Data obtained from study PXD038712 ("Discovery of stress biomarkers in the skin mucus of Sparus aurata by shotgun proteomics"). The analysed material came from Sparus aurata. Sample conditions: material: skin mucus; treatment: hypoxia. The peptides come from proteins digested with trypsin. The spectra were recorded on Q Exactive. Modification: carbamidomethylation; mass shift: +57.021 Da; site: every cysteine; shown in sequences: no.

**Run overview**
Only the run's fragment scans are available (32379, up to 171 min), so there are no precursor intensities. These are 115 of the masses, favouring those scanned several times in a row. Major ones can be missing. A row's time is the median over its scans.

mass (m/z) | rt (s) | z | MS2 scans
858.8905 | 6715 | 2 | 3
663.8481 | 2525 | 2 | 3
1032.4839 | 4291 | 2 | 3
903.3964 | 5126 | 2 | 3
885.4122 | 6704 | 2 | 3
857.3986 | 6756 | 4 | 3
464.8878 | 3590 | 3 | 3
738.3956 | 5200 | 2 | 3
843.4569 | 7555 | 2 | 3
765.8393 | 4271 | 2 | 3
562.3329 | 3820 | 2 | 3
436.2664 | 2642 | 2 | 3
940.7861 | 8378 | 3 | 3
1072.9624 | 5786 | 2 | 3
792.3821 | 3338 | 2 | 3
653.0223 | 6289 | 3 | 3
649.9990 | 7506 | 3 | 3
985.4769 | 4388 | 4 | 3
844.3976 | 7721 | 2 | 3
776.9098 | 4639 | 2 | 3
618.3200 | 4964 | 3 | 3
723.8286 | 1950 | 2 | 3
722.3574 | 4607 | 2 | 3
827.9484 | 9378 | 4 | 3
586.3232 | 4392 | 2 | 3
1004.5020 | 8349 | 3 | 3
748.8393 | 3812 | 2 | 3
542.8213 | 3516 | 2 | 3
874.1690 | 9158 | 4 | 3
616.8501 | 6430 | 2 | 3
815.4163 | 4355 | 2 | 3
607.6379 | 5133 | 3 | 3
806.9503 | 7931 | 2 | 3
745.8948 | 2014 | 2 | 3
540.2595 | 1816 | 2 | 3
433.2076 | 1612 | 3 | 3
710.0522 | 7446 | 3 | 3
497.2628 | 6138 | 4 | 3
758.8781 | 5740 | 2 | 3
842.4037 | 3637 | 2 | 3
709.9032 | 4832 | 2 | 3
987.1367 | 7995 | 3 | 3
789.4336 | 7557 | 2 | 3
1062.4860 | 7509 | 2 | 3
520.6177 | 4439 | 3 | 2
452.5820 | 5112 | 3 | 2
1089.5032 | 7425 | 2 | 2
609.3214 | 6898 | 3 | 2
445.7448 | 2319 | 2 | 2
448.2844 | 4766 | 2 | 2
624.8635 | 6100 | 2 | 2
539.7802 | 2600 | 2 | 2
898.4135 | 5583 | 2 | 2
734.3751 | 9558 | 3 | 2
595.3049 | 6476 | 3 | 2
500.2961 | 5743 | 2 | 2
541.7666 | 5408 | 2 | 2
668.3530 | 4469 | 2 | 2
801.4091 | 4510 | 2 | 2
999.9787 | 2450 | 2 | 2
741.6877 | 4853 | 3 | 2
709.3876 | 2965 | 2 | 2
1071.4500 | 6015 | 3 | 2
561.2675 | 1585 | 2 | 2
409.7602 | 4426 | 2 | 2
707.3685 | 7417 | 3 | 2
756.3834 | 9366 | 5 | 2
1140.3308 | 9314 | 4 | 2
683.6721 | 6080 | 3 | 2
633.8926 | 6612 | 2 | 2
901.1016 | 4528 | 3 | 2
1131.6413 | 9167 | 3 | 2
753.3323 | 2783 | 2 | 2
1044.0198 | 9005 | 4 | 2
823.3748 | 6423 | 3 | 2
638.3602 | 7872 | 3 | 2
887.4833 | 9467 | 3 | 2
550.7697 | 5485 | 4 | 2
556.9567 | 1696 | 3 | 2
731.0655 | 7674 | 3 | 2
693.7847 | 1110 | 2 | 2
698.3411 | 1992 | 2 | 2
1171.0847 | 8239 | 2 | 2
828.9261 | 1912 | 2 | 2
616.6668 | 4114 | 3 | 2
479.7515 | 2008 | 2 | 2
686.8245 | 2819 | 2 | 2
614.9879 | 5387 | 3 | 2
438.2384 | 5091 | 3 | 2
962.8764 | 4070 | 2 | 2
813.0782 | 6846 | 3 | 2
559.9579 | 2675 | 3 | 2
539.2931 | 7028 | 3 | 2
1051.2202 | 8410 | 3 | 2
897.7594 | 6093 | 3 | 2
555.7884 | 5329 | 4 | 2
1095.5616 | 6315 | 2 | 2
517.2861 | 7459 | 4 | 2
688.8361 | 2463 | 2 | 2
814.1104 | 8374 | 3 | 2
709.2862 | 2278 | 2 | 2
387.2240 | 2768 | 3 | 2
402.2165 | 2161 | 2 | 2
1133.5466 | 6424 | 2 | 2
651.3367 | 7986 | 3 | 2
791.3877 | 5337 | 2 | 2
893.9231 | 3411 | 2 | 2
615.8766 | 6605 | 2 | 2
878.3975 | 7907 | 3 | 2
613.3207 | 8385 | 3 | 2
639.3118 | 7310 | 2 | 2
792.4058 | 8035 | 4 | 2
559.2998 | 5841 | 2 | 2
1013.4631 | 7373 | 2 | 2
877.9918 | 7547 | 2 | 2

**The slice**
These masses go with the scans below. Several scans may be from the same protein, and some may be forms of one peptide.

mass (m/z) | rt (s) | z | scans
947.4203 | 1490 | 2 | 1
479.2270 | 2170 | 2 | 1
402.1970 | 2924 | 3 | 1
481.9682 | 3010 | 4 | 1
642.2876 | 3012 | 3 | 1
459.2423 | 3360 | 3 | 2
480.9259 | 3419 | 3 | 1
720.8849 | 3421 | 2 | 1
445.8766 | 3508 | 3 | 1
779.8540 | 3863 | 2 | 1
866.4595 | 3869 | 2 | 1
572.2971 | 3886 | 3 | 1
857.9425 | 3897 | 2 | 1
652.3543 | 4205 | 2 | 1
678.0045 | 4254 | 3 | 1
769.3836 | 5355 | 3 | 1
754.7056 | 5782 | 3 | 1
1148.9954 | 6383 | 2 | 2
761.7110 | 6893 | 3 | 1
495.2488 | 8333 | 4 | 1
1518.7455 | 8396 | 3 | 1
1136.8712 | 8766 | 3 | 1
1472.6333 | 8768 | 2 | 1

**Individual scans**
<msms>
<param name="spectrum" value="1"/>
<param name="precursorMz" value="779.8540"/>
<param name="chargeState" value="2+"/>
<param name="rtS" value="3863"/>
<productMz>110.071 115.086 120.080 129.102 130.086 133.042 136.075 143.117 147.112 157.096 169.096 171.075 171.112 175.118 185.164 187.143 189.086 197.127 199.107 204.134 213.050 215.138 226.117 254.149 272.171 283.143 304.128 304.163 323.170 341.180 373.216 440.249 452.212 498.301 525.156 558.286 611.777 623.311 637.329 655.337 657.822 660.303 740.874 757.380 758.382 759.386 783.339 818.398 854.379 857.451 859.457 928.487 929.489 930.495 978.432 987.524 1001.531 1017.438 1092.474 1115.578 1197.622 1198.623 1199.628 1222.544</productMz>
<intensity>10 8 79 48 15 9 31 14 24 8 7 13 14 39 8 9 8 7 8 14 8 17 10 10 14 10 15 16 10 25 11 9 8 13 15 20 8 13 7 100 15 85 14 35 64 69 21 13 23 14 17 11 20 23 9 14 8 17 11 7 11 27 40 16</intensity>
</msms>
Rank 1: GVFYNCYPPQEGK
Probability correct: 0.99
Source protein: Prolyl endopeptidase (LOC115579481, A0A671VWZ2)
Fragment assignments:
mz,ion
120.080,imm(F)
129.102,a2
130.086,y1-NH3
133.042,imm(C(cam))
136.075,imm(Y)
147.112,y1
157.096,b2
204.134,y2
304.163,b3
323.170,internal PPQ
452.212,internal PPQE
558.286,y5
637.329,y6-H2O
655.337,y6
818.398,y7
978.432,y8
1092.474,y9

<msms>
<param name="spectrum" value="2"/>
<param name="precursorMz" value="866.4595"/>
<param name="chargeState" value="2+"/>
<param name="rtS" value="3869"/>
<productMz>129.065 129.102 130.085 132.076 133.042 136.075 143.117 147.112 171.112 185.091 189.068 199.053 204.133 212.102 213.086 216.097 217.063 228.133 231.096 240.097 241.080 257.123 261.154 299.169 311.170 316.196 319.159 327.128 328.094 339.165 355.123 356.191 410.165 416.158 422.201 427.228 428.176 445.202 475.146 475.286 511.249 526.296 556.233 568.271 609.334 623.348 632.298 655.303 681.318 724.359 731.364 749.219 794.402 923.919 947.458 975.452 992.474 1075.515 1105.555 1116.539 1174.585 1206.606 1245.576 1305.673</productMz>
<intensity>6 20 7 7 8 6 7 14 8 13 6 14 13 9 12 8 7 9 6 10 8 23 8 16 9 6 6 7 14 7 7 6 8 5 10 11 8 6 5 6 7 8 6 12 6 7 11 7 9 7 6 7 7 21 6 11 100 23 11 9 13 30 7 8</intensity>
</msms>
Rank 1: AVQQVTLPGNGVGYSNK
Probability correct: 0.90
Source protein: Olfactomedin-like (LOC115586035, A0A671WGU0)
Fragment assignments:
mz,ion
129.102,y1-H2O
130.085,y1-NH3
136.075,imm(Y)
143.117,a2
147.112,y1
171.112,b2
261.154,y2
299.169,b3
356.191,internal VQQ
427.228,b4
511.249,y4
526.296,b5
568.271,y5
609.334,b6-H2O
724.359,y7
975.452,y10-NH3
992.474,y10
1105.555,y11
1206.606,y12
1305.673,y13

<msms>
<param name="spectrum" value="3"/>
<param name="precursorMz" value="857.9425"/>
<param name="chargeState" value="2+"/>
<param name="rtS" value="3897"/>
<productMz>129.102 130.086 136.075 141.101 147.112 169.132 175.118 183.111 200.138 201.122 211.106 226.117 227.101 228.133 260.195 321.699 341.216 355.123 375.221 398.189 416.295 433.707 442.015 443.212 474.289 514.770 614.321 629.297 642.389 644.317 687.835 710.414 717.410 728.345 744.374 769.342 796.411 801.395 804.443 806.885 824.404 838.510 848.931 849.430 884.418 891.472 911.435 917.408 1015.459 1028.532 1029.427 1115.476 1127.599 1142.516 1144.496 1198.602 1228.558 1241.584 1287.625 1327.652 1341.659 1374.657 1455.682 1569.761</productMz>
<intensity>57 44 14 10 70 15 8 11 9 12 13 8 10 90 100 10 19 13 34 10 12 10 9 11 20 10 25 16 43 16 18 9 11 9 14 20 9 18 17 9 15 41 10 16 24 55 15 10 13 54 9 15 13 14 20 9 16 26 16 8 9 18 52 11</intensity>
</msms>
Rank 1: INLSCVHSSSGVVDIK
Probability correct: 0.99
Source protein: Ubiquitin-conjugating enzyme E2 variant 1 (A0A671TQ49)
Fragment assignments:
mz,ion
129.102,y1-H2O
130.086,y1-NH3
147.112,y1
183.111,internal LS-H2O
200.138,a2
201.122,internal LS
211.106,b2-NH3
228.133,b2
260.195,y2
341.216,b3
375.221,y3
474.289,y4
514.770,y10^2
644.317,y12^2
687.835,y13^2
717.410,y7
728.345,b14^2
744.374,y14^2
796.411,a7
801.395,y15^2
804.443,y8
824.404,b7
848.931,precursor-H2O^2
849.430,precursor-NH3^2
891.472,y9
911.435,b8
1028.532,y10
1127.599,y11
1142.516,b11
1241.584,b12
1287.625,y12
1374.657,y13
1455.682,b14

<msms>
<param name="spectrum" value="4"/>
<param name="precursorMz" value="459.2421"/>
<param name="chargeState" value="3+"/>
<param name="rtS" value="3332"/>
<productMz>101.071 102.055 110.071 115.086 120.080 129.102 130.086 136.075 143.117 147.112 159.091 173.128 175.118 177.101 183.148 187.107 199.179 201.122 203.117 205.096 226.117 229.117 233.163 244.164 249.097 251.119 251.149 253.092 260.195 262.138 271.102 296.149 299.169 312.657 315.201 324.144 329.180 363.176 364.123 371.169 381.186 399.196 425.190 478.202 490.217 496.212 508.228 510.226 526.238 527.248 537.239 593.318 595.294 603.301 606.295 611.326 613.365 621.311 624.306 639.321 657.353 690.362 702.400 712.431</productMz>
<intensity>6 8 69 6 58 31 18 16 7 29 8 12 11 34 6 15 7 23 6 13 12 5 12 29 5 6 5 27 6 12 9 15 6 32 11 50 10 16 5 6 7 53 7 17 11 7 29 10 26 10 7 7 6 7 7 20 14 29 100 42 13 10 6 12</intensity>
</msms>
Rank 1: HWTTLIPQHDK
Probability correct: 0.99
Source protein: Prolyl endopeptidase (LOC115579481, A0A671VWZ2)
Fragment assignments:
mz,ion
101.071,imm(Q)
110.071,imm(H)
129.102,y1-H2O
130.086,y1-NH3
147.112,y1
159.091,imm(W)
226.117,internal PQ
253.092,internal HD
262.138,y2
296.149,a2
312.657,y5^2
324.144,b2
363.176,internal PQH
381.186,y3-H2O
399.196,y3
425.190,b3
478.202,internal PQHD
508.228,b4-H2O
510.226,y4-NH3
526.238,b4
606.295,y5-H2O
611.326,a5
621.311,b5-H2O
624.306,y5
639.321,b5

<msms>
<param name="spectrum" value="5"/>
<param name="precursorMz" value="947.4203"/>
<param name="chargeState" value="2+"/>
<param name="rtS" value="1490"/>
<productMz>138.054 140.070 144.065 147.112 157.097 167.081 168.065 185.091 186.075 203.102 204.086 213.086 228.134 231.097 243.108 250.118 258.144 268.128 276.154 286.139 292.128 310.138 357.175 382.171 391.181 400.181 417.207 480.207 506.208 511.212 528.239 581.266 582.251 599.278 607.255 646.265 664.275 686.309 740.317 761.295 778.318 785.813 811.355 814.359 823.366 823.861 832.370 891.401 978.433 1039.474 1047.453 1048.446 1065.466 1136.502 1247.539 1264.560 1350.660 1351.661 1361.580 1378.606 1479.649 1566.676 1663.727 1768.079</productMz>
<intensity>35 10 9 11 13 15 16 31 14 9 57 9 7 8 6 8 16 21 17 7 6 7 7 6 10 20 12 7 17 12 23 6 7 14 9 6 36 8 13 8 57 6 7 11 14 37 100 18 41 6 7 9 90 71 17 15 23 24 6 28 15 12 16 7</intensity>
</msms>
Rank 1: ETPSTNQASSINGTDDEK
Probability correct: 0.99
Source protein: Homer scaffold protein 2 (HOMER2, A0A671Y710)
Fragment assignments:
mz,ion
147.112,y1
157.097,internal PS-CO
167.081,internal PS-H2O
185.091,internal PS
203.102,a2
213.086,b2-H2O
228.134,internal IN
231.097,b2
243.108,internal NQ
258.144,y2-H2O
268.128,internal TPS-H2O
276.154,y2
286.139,internal TPS
310.138,b3-H2O
391.181,y3
400.181,internal PSTN
506.208,y4
528.239,internal PSTNQ
599.278,internal PSTNQA
607.255,y5
646.265,y6-H2O
664.275,y6
761.295,y7-NH3
778.318,y7
811.355,b8-H2O
823.366,y16-H2O^2
823.861,y16-NH3^2
832.370,y16^2
891.401,y8
978.433,y9
1047.453,y10-H2O
1048.446,y10-NH3
1065.466,y10
1136.502,y11
1247.539,y12-NH3
1264.560,y12
1361.580,y13-NH3
1378.606,y13
1479.649,y14
1566.676,y15
1663.727,y16

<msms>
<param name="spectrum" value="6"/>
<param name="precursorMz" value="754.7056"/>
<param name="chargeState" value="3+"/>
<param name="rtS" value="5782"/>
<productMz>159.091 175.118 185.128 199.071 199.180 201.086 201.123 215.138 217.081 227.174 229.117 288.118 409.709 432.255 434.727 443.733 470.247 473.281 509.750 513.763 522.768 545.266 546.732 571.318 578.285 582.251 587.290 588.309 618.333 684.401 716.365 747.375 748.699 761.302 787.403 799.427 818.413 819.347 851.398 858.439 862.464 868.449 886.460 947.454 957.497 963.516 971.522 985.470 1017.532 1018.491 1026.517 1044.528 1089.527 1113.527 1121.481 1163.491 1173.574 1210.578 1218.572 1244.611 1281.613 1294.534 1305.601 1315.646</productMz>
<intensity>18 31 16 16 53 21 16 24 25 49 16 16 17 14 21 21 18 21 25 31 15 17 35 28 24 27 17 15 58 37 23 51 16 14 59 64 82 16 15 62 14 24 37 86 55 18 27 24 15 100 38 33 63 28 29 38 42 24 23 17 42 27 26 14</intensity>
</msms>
Rank 1: TRLEALDSASEAAEAEWREK
Probability correct: 0.99
Source protein: Clathrin light chain (CLTB, A0A671URV8)
Fragment assignments:
mz,ion
159.091,imm(W)
185.128,internal AL
199.071,internal SE-H2O
201.086,internal EA
201.123,internal LD-CO
217.081,internal SE
229.117,internal LD
288.118,internal ASE
409.709,y6^2
432.255,y3
434.727,b8-H2O^2
443.733,b8^2
470.247,b9-H2O^2
509.750,y8^2
513.763,b10-H2O^2
522.768,b10^2
545.266,y9^2
571.318,b5
578.285,b11-H2O^2
587.290,b11^2
618.333,y4
684.401,b6
747.375,y5
748.699,precursor-H2O^3
799.427,b7
818.413,y6
868.449,b8-H2O
886.460,b8
947.454,y7
957.497,b9
985.470,b18-NH3^2
1018.491,y8
1026.517,b10-H2O
1044.528,b10
1089.527,y9
1173.574,b11
1218.572,y10
1244.611,b12
1305.601,y11
1315.646,b13

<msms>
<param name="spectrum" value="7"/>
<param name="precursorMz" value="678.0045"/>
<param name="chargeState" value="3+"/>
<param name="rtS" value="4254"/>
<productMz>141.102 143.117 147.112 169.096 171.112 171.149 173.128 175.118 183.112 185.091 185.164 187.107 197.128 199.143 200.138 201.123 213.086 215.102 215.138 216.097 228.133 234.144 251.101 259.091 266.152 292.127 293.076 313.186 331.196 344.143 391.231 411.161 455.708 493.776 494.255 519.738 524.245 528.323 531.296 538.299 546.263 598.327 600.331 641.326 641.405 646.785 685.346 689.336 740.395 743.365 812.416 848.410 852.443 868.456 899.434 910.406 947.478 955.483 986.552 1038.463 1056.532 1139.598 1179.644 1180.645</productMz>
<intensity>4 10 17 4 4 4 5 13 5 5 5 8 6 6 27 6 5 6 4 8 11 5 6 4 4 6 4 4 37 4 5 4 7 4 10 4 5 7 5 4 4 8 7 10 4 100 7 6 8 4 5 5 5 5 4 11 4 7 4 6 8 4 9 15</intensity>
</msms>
Rank 1: GIKQEEYQTSQVFYPSK
Probability correct: 0.99
Source protein: Prolyl endopeptidase (LOC115579481, A0A671VWZ2)
Fragment assignments:
mz,ion
141.102,b3-H2O^2
143.117,a2
147.112,y1
171.112,b2
234.144,y2
313.186,y3-H2O
331.196,y3
494.255,y4
538.299,b5-H2O
641.326,y5
685.346,b6
740.395,y6
848.410,b7
868.456,y7
955.483,y8
1056.532,y9

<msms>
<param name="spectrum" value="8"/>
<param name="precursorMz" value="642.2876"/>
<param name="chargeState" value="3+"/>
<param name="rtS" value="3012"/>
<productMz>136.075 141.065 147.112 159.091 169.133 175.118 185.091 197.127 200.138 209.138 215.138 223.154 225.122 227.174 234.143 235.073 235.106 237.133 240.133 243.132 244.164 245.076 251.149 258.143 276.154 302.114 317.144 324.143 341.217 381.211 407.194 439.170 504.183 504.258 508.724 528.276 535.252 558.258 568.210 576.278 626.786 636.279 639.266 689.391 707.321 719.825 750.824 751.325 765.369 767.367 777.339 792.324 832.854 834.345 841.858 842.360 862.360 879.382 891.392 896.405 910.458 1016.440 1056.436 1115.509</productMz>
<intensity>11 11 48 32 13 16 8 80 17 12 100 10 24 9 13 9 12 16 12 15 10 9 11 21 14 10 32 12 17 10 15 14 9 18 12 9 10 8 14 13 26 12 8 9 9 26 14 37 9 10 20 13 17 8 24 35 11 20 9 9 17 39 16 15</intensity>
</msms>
Rank 1: ELEDWHVHQSEQMEK
Probability correct: 0.99
Source protein: Clathrin light chain (CLTB, A0A671URV8)
Fragment assignments:
mz,ion
147.112,y1
159.091,imm(W)
209.138,internal HV-CO
215.138,a2
225.122,b2-H2O
237.133,internal HV
243.132,b2
245.076,internal ED
258.143,y2-H2O
276.154,y2
302.114,internal DW
324.143,internal WH
407.194,y3
439.170,internal DWH
508.724,y8^2
535.252,y4
558.258,y9^2
568.210,internal EDWH
626.786,y10^2
636.279,precursor-H2O^3
719.825,y11^2
750.824,b12-H2O^2
751.325,y6
777.339,y12^2
792.324,b6-H2O
832.854,y13-H2O^2
841.858,y13^2
842.360,y13^2 13C
862.360,y7-NH3
879.382,y7
891.392,b7-H2O
1016.440,y8
1115.509,y9

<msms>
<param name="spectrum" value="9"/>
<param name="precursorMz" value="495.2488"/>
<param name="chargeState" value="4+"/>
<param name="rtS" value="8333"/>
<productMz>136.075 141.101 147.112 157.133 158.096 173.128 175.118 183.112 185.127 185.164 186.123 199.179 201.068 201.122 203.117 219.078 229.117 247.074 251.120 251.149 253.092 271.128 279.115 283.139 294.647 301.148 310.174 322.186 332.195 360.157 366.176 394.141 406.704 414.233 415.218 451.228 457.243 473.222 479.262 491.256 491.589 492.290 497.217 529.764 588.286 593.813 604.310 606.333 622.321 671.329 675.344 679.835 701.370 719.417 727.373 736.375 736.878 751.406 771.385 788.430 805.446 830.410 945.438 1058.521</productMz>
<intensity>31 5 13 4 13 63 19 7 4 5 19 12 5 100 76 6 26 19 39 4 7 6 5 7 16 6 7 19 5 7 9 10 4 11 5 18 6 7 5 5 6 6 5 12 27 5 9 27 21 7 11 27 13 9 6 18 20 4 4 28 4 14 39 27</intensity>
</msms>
Rank 1: FMDILDGKIDELHEFR
Probability correct: 0.99
Source protein: Homer scaffold protein 2 (HOMER2, A0A671Y710)
Fragment assignments:
mz,ion
175.118,y1
251.120,a2
279.115,b2
294.647,y4^2
301.148,internal DGK
322.186,y2
360.157,internal MDI
394.141,b3
406.704,y6-H2O^2
414.233,internal LDGK
415.218,y10^3
451.228,y3
473.222,y7^2
491.256,y12^3
491.589,y12^3 13C
529.764,y8^2
588.286,y4
593.813,y9^2
622.321,y10^2
679.835,y11^2
701.370,y5
727.373,y12-H2O^2
736.375,y12^2
736.878,y12^2 13C
830.410,y6
945.438,y7
1058.521,y8

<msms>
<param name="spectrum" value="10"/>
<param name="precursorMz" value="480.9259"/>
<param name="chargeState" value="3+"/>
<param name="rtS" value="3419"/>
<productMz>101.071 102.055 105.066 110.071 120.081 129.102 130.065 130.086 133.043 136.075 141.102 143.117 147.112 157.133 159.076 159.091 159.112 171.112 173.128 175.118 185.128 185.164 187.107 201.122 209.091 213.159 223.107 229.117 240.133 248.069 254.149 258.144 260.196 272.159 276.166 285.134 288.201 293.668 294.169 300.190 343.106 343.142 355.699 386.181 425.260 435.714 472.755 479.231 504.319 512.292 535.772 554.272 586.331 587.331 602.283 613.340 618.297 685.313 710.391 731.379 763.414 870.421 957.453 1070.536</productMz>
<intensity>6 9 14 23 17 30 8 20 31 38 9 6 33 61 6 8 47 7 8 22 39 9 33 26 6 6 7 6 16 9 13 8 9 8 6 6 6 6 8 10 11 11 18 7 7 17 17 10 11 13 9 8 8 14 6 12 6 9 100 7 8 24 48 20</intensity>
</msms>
Rank 1: LASVLSCPTSHLR
Probability correct: 0.99
Source protein: NACHT domain-containing protein (A0A671VLE3)
Fragment assignments:
mz,ion
110.071,imm(H)
133.043,imm(C(cam))
157.133,a2
159.076,internal AS
159.112,internal SV-CO
173.128,internal LS-CO
175.118,y1
185.128,b2
185.164,internal VL-CO
187.107,internal SV
201.122,internal LS
213.159,internal VL
240.133,internal ASV-H2O
248.069,internal SC
254.149,b3-H2O
258.144,internal ASV
272.159,b3
288.201,y2
300.190,internal SVL
355.699,y6^2
425.260,y3
435.714,y7^2
479.231,y8^2
512.292,y4
535.772,y9^2
613.340,y5
710.391,y6
731.379,b7
870.421,y7
957.453,y8
1070.536,y9

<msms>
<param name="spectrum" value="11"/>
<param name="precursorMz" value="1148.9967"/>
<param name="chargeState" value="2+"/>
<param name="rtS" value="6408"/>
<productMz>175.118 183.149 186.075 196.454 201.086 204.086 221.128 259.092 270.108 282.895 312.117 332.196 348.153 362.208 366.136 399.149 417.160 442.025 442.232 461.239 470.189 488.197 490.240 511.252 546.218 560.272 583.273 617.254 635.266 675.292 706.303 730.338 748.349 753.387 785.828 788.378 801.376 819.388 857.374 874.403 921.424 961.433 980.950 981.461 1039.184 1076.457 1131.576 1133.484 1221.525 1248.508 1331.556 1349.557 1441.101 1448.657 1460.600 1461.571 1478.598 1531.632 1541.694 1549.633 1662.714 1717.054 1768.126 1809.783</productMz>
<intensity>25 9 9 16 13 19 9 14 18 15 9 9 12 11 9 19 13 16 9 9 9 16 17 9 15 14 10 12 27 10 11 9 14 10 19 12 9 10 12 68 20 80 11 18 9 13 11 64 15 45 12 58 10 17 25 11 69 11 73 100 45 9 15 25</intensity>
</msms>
Rank 1: ASEEAFLAETDGDSPGTEWER
Probability correct: 0.98
Source protein: Clathrin light chain (CLTB, A0A671URV8)
Fragment assignments:
mz,ion
175.118,y1
201.086,internal EA
259.092,internal EE
270.108,b3-H2O
332.196,internal AFL
348.153,internal EAF
399.149,b4-H2O
417.160,b4
461.239,internal EAFL
470.189,b5-H2O
488.197,b5
490.240,y3
546.218,internal TEWE
617.254,b6-H2O
635.266,b6
730.338,b7-H2O
748.349,b7
801.376,b8-H2O
819.388,b8
857.374,y7-NH3
874.403,y7
961.433,y8
1076.457,y9
1133.484,y10
1221.525,b12
1248.508,y11
1331.556,y12-H2O
1349.557,y12
1460.600,y13-H2O
1461.571,y13-NH3
1478.598,y13
1531.632,y14-H2O
1549.633,y14
1662.714,y15
1809.783,y16

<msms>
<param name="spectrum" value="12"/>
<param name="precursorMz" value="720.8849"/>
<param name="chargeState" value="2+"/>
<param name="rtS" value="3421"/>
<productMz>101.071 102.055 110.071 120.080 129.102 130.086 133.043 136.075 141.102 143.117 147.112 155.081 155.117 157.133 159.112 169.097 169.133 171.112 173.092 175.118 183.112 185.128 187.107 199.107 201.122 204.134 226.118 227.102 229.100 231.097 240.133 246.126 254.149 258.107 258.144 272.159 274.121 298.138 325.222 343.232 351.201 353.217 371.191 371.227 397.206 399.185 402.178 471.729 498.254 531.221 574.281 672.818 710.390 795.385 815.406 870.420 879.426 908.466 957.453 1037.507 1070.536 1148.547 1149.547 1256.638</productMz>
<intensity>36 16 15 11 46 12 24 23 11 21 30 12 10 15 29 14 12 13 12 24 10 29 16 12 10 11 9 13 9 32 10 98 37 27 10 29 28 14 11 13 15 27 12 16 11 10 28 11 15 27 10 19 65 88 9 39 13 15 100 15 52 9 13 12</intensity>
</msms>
Same neutral mass as scan 10, in a different charge state and at about the same time. Shared peaks include scan 10's b2, b3, y1, y6, y7, y8 and y9.
Rank 1: LASVLSCPTSHLR
Probability correct: 0.99
Source protein: NACHT domain-containing protein (A0A671VLE3)
Fragment assignments:
mz,ion
110.071,imm(H)
133.043,imm(C(cam))
157.133,a2
175.118,y1
185.128,b2
240.133,internal ASV-H2O
254.149,b3-H2O
258.144,internal ASV
272.159,b3
343.232,a4
353.217,b4-H2O
371.227,b4
710.390,y6
870.420,y7
957.453,y8
1070.536,y9
1256.638,y11
Probably co-isolated: CLQEIPAETSYK, 2+, precursor 719.85. Ions: y1 147.112, b2 274.121, y3 397.206, b3 402.178, y4 498.254, b4 531.221, y7 795.385, y8 908.466, y9 1037.507

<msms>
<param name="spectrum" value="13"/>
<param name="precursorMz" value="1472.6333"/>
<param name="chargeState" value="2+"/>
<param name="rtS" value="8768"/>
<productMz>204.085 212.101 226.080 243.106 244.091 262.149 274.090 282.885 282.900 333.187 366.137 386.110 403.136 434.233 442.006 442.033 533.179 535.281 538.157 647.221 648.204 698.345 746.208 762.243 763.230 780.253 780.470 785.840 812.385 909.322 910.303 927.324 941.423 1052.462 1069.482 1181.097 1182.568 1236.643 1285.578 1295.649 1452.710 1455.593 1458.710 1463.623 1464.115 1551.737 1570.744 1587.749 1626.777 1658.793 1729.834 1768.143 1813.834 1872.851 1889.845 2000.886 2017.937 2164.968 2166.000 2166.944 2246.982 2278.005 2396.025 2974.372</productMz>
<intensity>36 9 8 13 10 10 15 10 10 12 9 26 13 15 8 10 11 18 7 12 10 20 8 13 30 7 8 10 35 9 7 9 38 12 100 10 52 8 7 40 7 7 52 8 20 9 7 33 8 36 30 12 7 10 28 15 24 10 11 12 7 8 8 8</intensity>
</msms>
Rank 1: QNCFDDFQCAAEYLIQENYTTASR
Probability correct: 0.99
Source protein: Prolyl endopeptidase (LOC115579481, A0A671VWZ2)
Fragment assignments:
mz,ion
226.080,b2-NH3
243.106,b2
244.091,internal EN
262.149,y2
333.187,y3
386.110,b3-NH3
403.136,b3
434.233,y4
533.179,b4-NH3
535.281,y5
538.157,internal CFDD
647.221,b5-H2O
648.204,b5-NH3
698.345,y6
762.243,b6-H2O
763.230,b6-NH3
780.253,b6
812.385,y7
909.322,b7-H2O
910.303,b7-NH3
927.324,b7
941.423,y8
1052.462,y9-NH3
1069.482,y9
1182.568,y10
1295.649,y11
1458.710,y12
1463.623,precursor-H2O^2
1464.115,precursor-NH3^2
1570.744,y13-NH3
1587.749,y13
1658.793,y14
1729.834,y15
1872.851,y16-NH3
1889.845,y16
2000.886,y17-NH3
2017.937,y17
2164.968,y18

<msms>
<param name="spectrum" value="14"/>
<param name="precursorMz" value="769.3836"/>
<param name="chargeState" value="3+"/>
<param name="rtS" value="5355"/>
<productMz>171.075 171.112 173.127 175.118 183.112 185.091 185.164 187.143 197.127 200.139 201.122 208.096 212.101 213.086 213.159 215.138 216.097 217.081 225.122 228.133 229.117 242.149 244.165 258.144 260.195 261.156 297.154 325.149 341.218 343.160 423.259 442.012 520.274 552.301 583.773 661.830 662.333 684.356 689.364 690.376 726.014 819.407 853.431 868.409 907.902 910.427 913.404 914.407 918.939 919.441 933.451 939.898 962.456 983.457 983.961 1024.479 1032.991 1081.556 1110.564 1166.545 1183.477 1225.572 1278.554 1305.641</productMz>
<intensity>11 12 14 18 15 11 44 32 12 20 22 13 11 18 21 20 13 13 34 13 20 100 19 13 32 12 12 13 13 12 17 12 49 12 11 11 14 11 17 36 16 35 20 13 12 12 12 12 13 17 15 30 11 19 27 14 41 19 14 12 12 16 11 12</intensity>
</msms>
Rank 1: IQVETSNTQSHWETIEYIK
Probability correct: 0.99
Source protein: NACHT domain-containing protein (A0A671VLE3)
Fragment assignments:
mz,ion
225.122,b2-NH3
242.149,b2
260.195,y2
341.218,b3
423.259,y3
552.301,y4
868.409,y14^2
910.427,y15-NH3^2
918.939,y15^2
919.441,y15^2 13C
983.457,y16^2
983.961,y16^2 13C
1024.479,y17-NH3^2
1032.991,y17^2
1081.556,y8
1225.572,b11
1305.641,y10

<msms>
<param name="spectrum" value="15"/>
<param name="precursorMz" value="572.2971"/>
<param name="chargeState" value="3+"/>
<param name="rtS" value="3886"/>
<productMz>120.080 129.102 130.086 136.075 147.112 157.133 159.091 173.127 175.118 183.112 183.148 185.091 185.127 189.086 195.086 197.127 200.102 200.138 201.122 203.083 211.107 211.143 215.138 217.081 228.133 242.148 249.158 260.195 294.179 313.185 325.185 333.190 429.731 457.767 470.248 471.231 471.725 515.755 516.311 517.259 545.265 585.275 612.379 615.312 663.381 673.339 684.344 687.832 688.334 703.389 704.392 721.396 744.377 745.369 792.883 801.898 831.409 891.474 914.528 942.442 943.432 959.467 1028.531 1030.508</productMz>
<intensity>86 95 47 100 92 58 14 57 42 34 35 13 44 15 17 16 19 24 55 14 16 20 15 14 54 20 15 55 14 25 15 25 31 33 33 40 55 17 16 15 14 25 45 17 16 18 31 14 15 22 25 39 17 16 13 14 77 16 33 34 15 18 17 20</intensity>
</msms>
Same neutral mass as scan 3, at another charge and at about the same time. Recurring here: scan 3's b2, y1, y2, y9, y10, y13^2 and y14^2.
Rank 1: INLSCVHSSSGVVDIK
Probability correct: 0.90
Source protein: Ubiquitin-conjugating enzyme E2 variant 1 (A0A671TQ49)
Fragment assignments:
mz,ion
129.102,y1-H2O
130.086,y1-NH3
147.112,y1
200.138,a2
211.107,b2-NH3
228.133,b2
260.195,y2
687.832,y13^2
688.334,y13^2 13C
744.377,y14^2
792.883,y15-NH3^2
891.474,y9
1028.531,y10

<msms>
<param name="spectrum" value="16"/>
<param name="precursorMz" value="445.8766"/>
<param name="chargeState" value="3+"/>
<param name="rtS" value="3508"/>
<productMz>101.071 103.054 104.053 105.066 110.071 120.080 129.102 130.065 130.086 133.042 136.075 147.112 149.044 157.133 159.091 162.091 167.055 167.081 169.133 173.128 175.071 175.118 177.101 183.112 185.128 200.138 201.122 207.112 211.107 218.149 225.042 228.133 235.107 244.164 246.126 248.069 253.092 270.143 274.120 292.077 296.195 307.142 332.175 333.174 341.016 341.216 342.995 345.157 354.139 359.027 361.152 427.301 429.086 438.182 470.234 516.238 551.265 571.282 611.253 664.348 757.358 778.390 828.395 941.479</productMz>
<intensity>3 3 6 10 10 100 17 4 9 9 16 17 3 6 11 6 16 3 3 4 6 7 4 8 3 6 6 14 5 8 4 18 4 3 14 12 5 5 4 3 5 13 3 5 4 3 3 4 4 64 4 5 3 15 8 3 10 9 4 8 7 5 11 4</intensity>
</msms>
Rank 1: FSCLAWTHDAK
Probability correct: 0.99
Source protein: Prolyl endopeptidase (LOC115579481, A0A671VWZ2)
Fragment assignments:
mz,ion
110.071,imm(H)
120.080,imm(F)
129.102,y1-H2O
130.086,y1-NH3
133.042,imm(C(cam))
147.112,y1
159.091,imm(W)
200.138,y2-H2O
201.122,y2-NH3
207.112,a2
218.149,y2
235.107,b2
333.174,y3
345.157,internal CLA
354.139,internal THD
361.152,internal SCL
470.234,y4
571.282,y5
757.358,y6
828.395,y7
941.479,y8

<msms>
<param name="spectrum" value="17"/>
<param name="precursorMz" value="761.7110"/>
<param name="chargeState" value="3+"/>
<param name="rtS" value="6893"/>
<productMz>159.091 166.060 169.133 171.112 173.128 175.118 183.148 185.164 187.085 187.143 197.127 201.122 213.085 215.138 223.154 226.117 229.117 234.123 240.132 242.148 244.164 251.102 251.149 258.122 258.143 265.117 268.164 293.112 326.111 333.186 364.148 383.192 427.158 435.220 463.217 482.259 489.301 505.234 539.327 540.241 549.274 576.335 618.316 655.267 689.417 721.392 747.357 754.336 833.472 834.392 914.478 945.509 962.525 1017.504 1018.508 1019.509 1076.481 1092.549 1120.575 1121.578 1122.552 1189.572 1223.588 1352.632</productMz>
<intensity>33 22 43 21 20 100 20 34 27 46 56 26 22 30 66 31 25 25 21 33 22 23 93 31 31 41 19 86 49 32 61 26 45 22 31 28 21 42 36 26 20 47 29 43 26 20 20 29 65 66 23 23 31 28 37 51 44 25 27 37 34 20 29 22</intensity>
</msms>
Rank 1: YEAVLQQVETCEGSLSTLQK
Probability correct: 0.99
Source protein: Olfactomedin-like (LOC115586035, A0A671WGU0)
Fragment assignments:
mz,ion
258.143,y2-NH3
265.117,a2
293.112,b2
364.148,b3
435.220,a4
463.217,b4
489.301,y4
576.335,y5
689.417,y6
833.472,y8
962.525,y9
1122.552,y10
1223.588,y11
1352.632,y12

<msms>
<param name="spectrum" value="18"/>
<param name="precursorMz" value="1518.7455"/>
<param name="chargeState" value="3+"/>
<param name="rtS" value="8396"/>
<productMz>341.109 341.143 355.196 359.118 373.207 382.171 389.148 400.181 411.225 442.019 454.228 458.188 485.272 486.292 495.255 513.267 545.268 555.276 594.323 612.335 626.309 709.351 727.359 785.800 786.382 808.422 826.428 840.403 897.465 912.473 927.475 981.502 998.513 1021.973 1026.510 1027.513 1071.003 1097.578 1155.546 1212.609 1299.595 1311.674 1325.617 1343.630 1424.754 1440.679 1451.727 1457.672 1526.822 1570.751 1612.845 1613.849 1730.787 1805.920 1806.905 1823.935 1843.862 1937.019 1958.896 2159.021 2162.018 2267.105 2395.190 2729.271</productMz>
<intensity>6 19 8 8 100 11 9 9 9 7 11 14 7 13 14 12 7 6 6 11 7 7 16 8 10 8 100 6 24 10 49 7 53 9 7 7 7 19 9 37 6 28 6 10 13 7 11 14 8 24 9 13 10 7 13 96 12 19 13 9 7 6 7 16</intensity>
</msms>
Rank 1: no confident match

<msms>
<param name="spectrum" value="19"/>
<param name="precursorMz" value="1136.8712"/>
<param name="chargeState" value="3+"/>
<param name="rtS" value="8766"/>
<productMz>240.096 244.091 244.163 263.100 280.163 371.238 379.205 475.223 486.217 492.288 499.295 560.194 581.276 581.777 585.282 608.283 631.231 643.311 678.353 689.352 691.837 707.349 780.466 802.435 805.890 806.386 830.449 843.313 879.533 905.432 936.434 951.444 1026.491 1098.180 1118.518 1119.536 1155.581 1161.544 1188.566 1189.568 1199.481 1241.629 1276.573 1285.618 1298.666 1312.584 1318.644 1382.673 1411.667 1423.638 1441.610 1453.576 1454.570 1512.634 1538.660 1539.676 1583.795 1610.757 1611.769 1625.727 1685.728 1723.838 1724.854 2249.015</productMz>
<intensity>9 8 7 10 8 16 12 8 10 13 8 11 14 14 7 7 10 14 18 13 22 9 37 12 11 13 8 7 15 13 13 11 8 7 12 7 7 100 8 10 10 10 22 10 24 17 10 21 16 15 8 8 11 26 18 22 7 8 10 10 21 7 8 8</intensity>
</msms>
Rank 1: none found

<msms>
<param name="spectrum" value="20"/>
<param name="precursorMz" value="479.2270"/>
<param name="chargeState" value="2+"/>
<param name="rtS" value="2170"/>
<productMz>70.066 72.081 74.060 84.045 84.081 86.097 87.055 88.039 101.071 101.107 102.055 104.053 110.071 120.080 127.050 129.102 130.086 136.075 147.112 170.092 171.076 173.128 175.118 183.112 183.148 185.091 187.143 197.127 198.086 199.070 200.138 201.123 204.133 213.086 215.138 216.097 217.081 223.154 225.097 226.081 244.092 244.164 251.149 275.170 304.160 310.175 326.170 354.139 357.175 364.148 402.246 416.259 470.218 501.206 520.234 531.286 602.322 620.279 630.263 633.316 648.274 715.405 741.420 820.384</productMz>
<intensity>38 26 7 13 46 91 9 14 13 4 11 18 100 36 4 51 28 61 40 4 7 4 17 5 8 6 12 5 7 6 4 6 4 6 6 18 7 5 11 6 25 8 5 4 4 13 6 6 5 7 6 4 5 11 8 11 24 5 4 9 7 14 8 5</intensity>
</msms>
Rank 1: HSEFFYK
Probability correct: 0.99
Source protein: Prolyl endopeptidase (LOC115579481, A0A671VWZ2)
Fragment assignments:
mz,ion
84.045,imm(E-H2O)
84.081,imm(K-NH3)
101.107,imm(K)
102.055,imm(E)
110.071,imm(H)
120.080,imm(F)
129.102,y1-H2O
130.086,y1-NH3
136.075,imm(Y)
147.112,y1
225.097,b2
310.175,y2
354.139,b3
364.148,internal SEF
470.218,precursor-H2O^2
501.206,b4
620.279,a5
630.263,b5-H2O
648.274,b5
820.384,y6

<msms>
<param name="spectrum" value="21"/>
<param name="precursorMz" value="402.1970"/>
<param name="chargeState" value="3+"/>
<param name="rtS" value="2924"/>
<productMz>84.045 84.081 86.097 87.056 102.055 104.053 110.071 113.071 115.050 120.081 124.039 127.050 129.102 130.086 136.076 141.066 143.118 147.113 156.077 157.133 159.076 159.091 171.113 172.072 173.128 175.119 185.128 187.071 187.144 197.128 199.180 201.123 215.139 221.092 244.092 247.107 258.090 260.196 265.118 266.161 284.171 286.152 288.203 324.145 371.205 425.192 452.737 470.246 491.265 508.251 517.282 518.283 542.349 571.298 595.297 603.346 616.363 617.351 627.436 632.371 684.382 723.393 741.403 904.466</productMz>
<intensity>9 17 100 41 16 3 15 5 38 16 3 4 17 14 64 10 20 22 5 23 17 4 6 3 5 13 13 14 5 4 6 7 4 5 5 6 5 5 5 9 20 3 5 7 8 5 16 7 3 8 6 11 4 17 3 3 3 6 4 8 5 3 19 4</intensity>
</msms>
Rank 1: GGGEYGLTWHK
Probability correct: 0.99
Source protein: Prolyl endopeptidase (LOC115579481, A0A671VWZ2)
Fragment assignments:
mz,ion
84.045,imm(E-H2O)
84.081,imm(K-NH3)
86.097,imm(L/I)
87.056,a2
102.055,imm(E)
110.071,imm(H)
115.050,b2
129.102,y1-H2O
130.086,y1-NH3
136.076,imm(Y)
143.118,internal GL-CO
147.113,y1
159.076,internal GE-CO
159.091,imm(W)
171.113,internal GL
172.072,b3
187.071,internal GE
187.144,internal LT-CO
197.128,internal LT-H2O
215.139,internal LT
221.092,internal YG
244.092,internal GGE
266.161,y2-H2O
284.171,y2
286.152,y4^2
324.145,internal WH
371.205,y6^2
425.192,internal TWH
452.737,y7^2
470.246,y3
508.251,y8-H2O^2
571.298,y4
684.382,y5
723.393,y6-H2O
741.403,y6
904.466,y7

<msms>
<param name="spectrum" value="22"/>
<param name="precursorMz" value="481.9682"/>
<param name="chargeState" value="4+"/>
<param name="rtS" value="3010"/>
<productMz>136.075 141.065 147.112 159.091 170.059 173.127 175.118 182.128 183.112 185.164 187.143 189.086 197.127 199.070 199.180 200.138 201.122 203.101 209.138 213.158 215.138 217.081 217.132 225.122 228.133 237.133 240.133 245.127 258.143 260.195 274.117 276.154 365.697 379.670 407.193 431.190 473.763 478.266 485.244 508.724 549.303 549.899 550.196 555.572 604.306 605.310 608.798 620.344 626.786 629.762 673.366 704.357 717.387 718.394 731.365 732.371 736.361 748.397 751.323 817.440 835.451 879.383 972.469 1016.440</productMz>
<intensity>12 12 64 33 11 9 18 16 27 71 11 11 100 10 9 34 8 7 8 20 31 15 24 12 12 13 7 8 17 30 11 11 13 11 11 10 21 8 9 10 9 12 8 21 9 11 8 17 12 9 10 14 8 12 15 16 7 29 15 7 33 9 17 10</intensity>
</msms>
Same neutral mass as scan 8, in a different charge state and at about the same time. The peaks in common include that scan's y1, y2, y3, y6, y7, y8, y8^2 and y10^2.
Rank 1: ELEDWHVHQSEQMEK
Probability correct: 0.99
Source protein: Clathrin light chain (CLTB, A0A671URV8)
Fragment assignments:
mz,ion
147.112,y1
159.091,imm(W)
215.138,a2
225.122,b2-H2O
258.143,y2-H2O
276.154,y2
407.193,y3
431.190,y7-H2O^2
508.724,y8^2
626.786,y10^2
751.323,y6
879.383,y7
1016.440,y8

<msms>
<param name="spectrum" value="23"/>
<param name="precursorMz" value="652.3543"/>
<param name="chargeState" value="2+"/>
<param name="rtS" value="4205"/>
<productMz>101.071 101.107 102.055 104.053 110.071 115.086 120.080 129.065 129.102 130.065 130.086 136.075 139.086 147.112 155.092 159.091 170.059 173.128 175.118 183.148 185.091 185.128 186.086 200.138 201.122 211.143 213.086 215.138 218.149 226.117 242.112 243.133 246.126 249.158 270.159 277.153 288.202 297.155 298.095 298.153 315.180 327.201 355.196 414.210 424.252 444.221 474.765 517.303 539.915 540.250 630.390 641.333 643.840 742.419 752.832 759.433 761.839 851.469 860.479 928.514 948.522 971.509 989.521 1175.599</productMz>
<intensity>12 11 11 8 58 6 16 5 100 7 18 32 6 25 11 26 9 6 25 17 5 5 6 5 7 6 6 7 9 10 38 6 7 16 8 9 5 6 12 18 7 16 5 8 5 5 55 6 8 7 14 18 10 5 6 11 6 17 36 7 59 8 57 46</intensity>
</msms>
Rank 1: KWETELQTLR
Probability correct: 0.99
Source protein: Homer scaffold protein 2 (HOMER2, A0A671Y710)
Fragment assignments:
mz,ion
101.071,imm(Q)
101.107,a1
102.055,imm(E)
159.091,imm(W)
175.118,y1
288.202,y2
298.153,b2-NH3
315.180,b2
444.221,b3
517.303,y4
630.390,y5
643.840,precursor-NH3^2
759.433,y6
860.479,y7
971.509,y8-H2O
989.521,y8
1175.599,y9

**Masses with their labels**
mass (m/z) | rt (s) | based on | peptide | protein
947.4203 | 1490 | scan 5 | ETPSTNQASSINGTDDEK | HOMER2
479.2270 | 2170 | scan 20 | HSEFFYK | Prolyl endopeptidase (A0A671VWZ2)
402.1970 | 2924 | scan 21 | GGGEYGLTWHK | Prolyl endopeptidase (A0A671VWZ2)
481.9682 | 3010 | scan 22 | ELEDWHVHQSEQMEK | CLTB
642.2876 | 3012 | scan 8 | ELEDWHVHQSEQMEK | CLTB
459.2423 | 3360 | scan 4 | HWTTLIPQHDK | Prolyl endopeptidase (A0A671VWZ2)
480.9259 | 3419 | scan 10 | LASVLSCPTSHLR | NACHT domain-containing protein (A0A671VLE3)
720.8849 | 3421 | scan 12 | LASVLSCPTSHLR | NACHT domain-containing protein (A0A671VLE3)
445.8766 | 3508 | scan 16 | FSCLAWTHDAK | Prolyl endopeptidase (A0A671VWZ2)
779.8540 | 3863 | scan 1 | GVFYNCYPPQEGK | Prolyl endopeptidase (A0A671VWZ2)
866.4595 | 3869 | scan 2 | AVQQVTLPGNGVGYSNK | Olfactomedin-like (A0A671WGU0)
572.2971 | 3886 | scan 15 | INLSCVHSSSGVVDIK | Ubiquitin-conjugating enzyme E2 variant 1 (A0A671TQ49)
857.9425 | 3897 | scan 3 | INLSCVHSSSGVVDIK | Ubiquitin-conjugating enzyme E2 variant 1 (A0A671TQ49)
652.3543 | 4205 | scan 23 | KWETELQTLR | HOMER2
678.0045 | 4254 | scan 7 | GIKQEEYQTSQVFYPSK | Prolyl endopeptidase (A0A671VWZ2)
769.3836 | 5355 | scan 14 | IQVETSNTQSHWETIEYIK | NACHT domain-containing protein (A0A671VLE3)
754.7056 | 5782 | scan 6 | TRLEALDSASEAAEAEWREK | CLTB
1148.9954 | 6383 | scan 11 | ASEEAFLAETDGDSPGTEWER | CLTB
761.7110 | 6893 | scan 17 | YEAVLQQVETCEGSLSTLQK | Olfactomedin-like (A0A671WGU0)
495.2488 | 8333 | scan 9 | FMDILDGKIDELHEFR | HOMER2
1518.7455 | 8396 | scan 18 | unknown | -
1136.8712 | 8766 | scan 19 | unknown | -
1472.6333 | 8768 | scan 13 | QNCFDDFQCAAEYLIQENYTTASR | Prolyl endopeptidase (A0A671VWZ2)

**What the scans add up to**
- Scans 1, 4, 7, 13, 16, 20 and 21: 7 peptides of Prolyl endopeptidase (LOC115579481, A0A671VWZ2). These scans cover residues 173-196, 325-335, 391-397, 429-445, 506-516 and 524-547 of its 710 residues.
- Scans 2 and 17: 2 peptides of Olfactomedin-like (LOC115586035, A0A671WGU0). These scans cover residues 48-67 and 308-324 of its 465 residues.
- Scans 5, 9 and 23: 3 peptides of Homer scaffold protein 2 (HOMER2, A0A671Y710). These scans cover residues 146-163, 194-203 and 341-356 of its 366 residues.
- Scans 6, 8, 11 and 22: 3 peptides of Clathrin light chain (CLTB, A0A671URV8). These scans cover residues 104-123, 127-141 and 166-186 of its 221 residues.
- Scans 10, 12 and 14: 2 peptides of NACHT domain-containing protein (A0A671VLE3). These scans cover residues 658-676 and 842-854 of its 994 residues.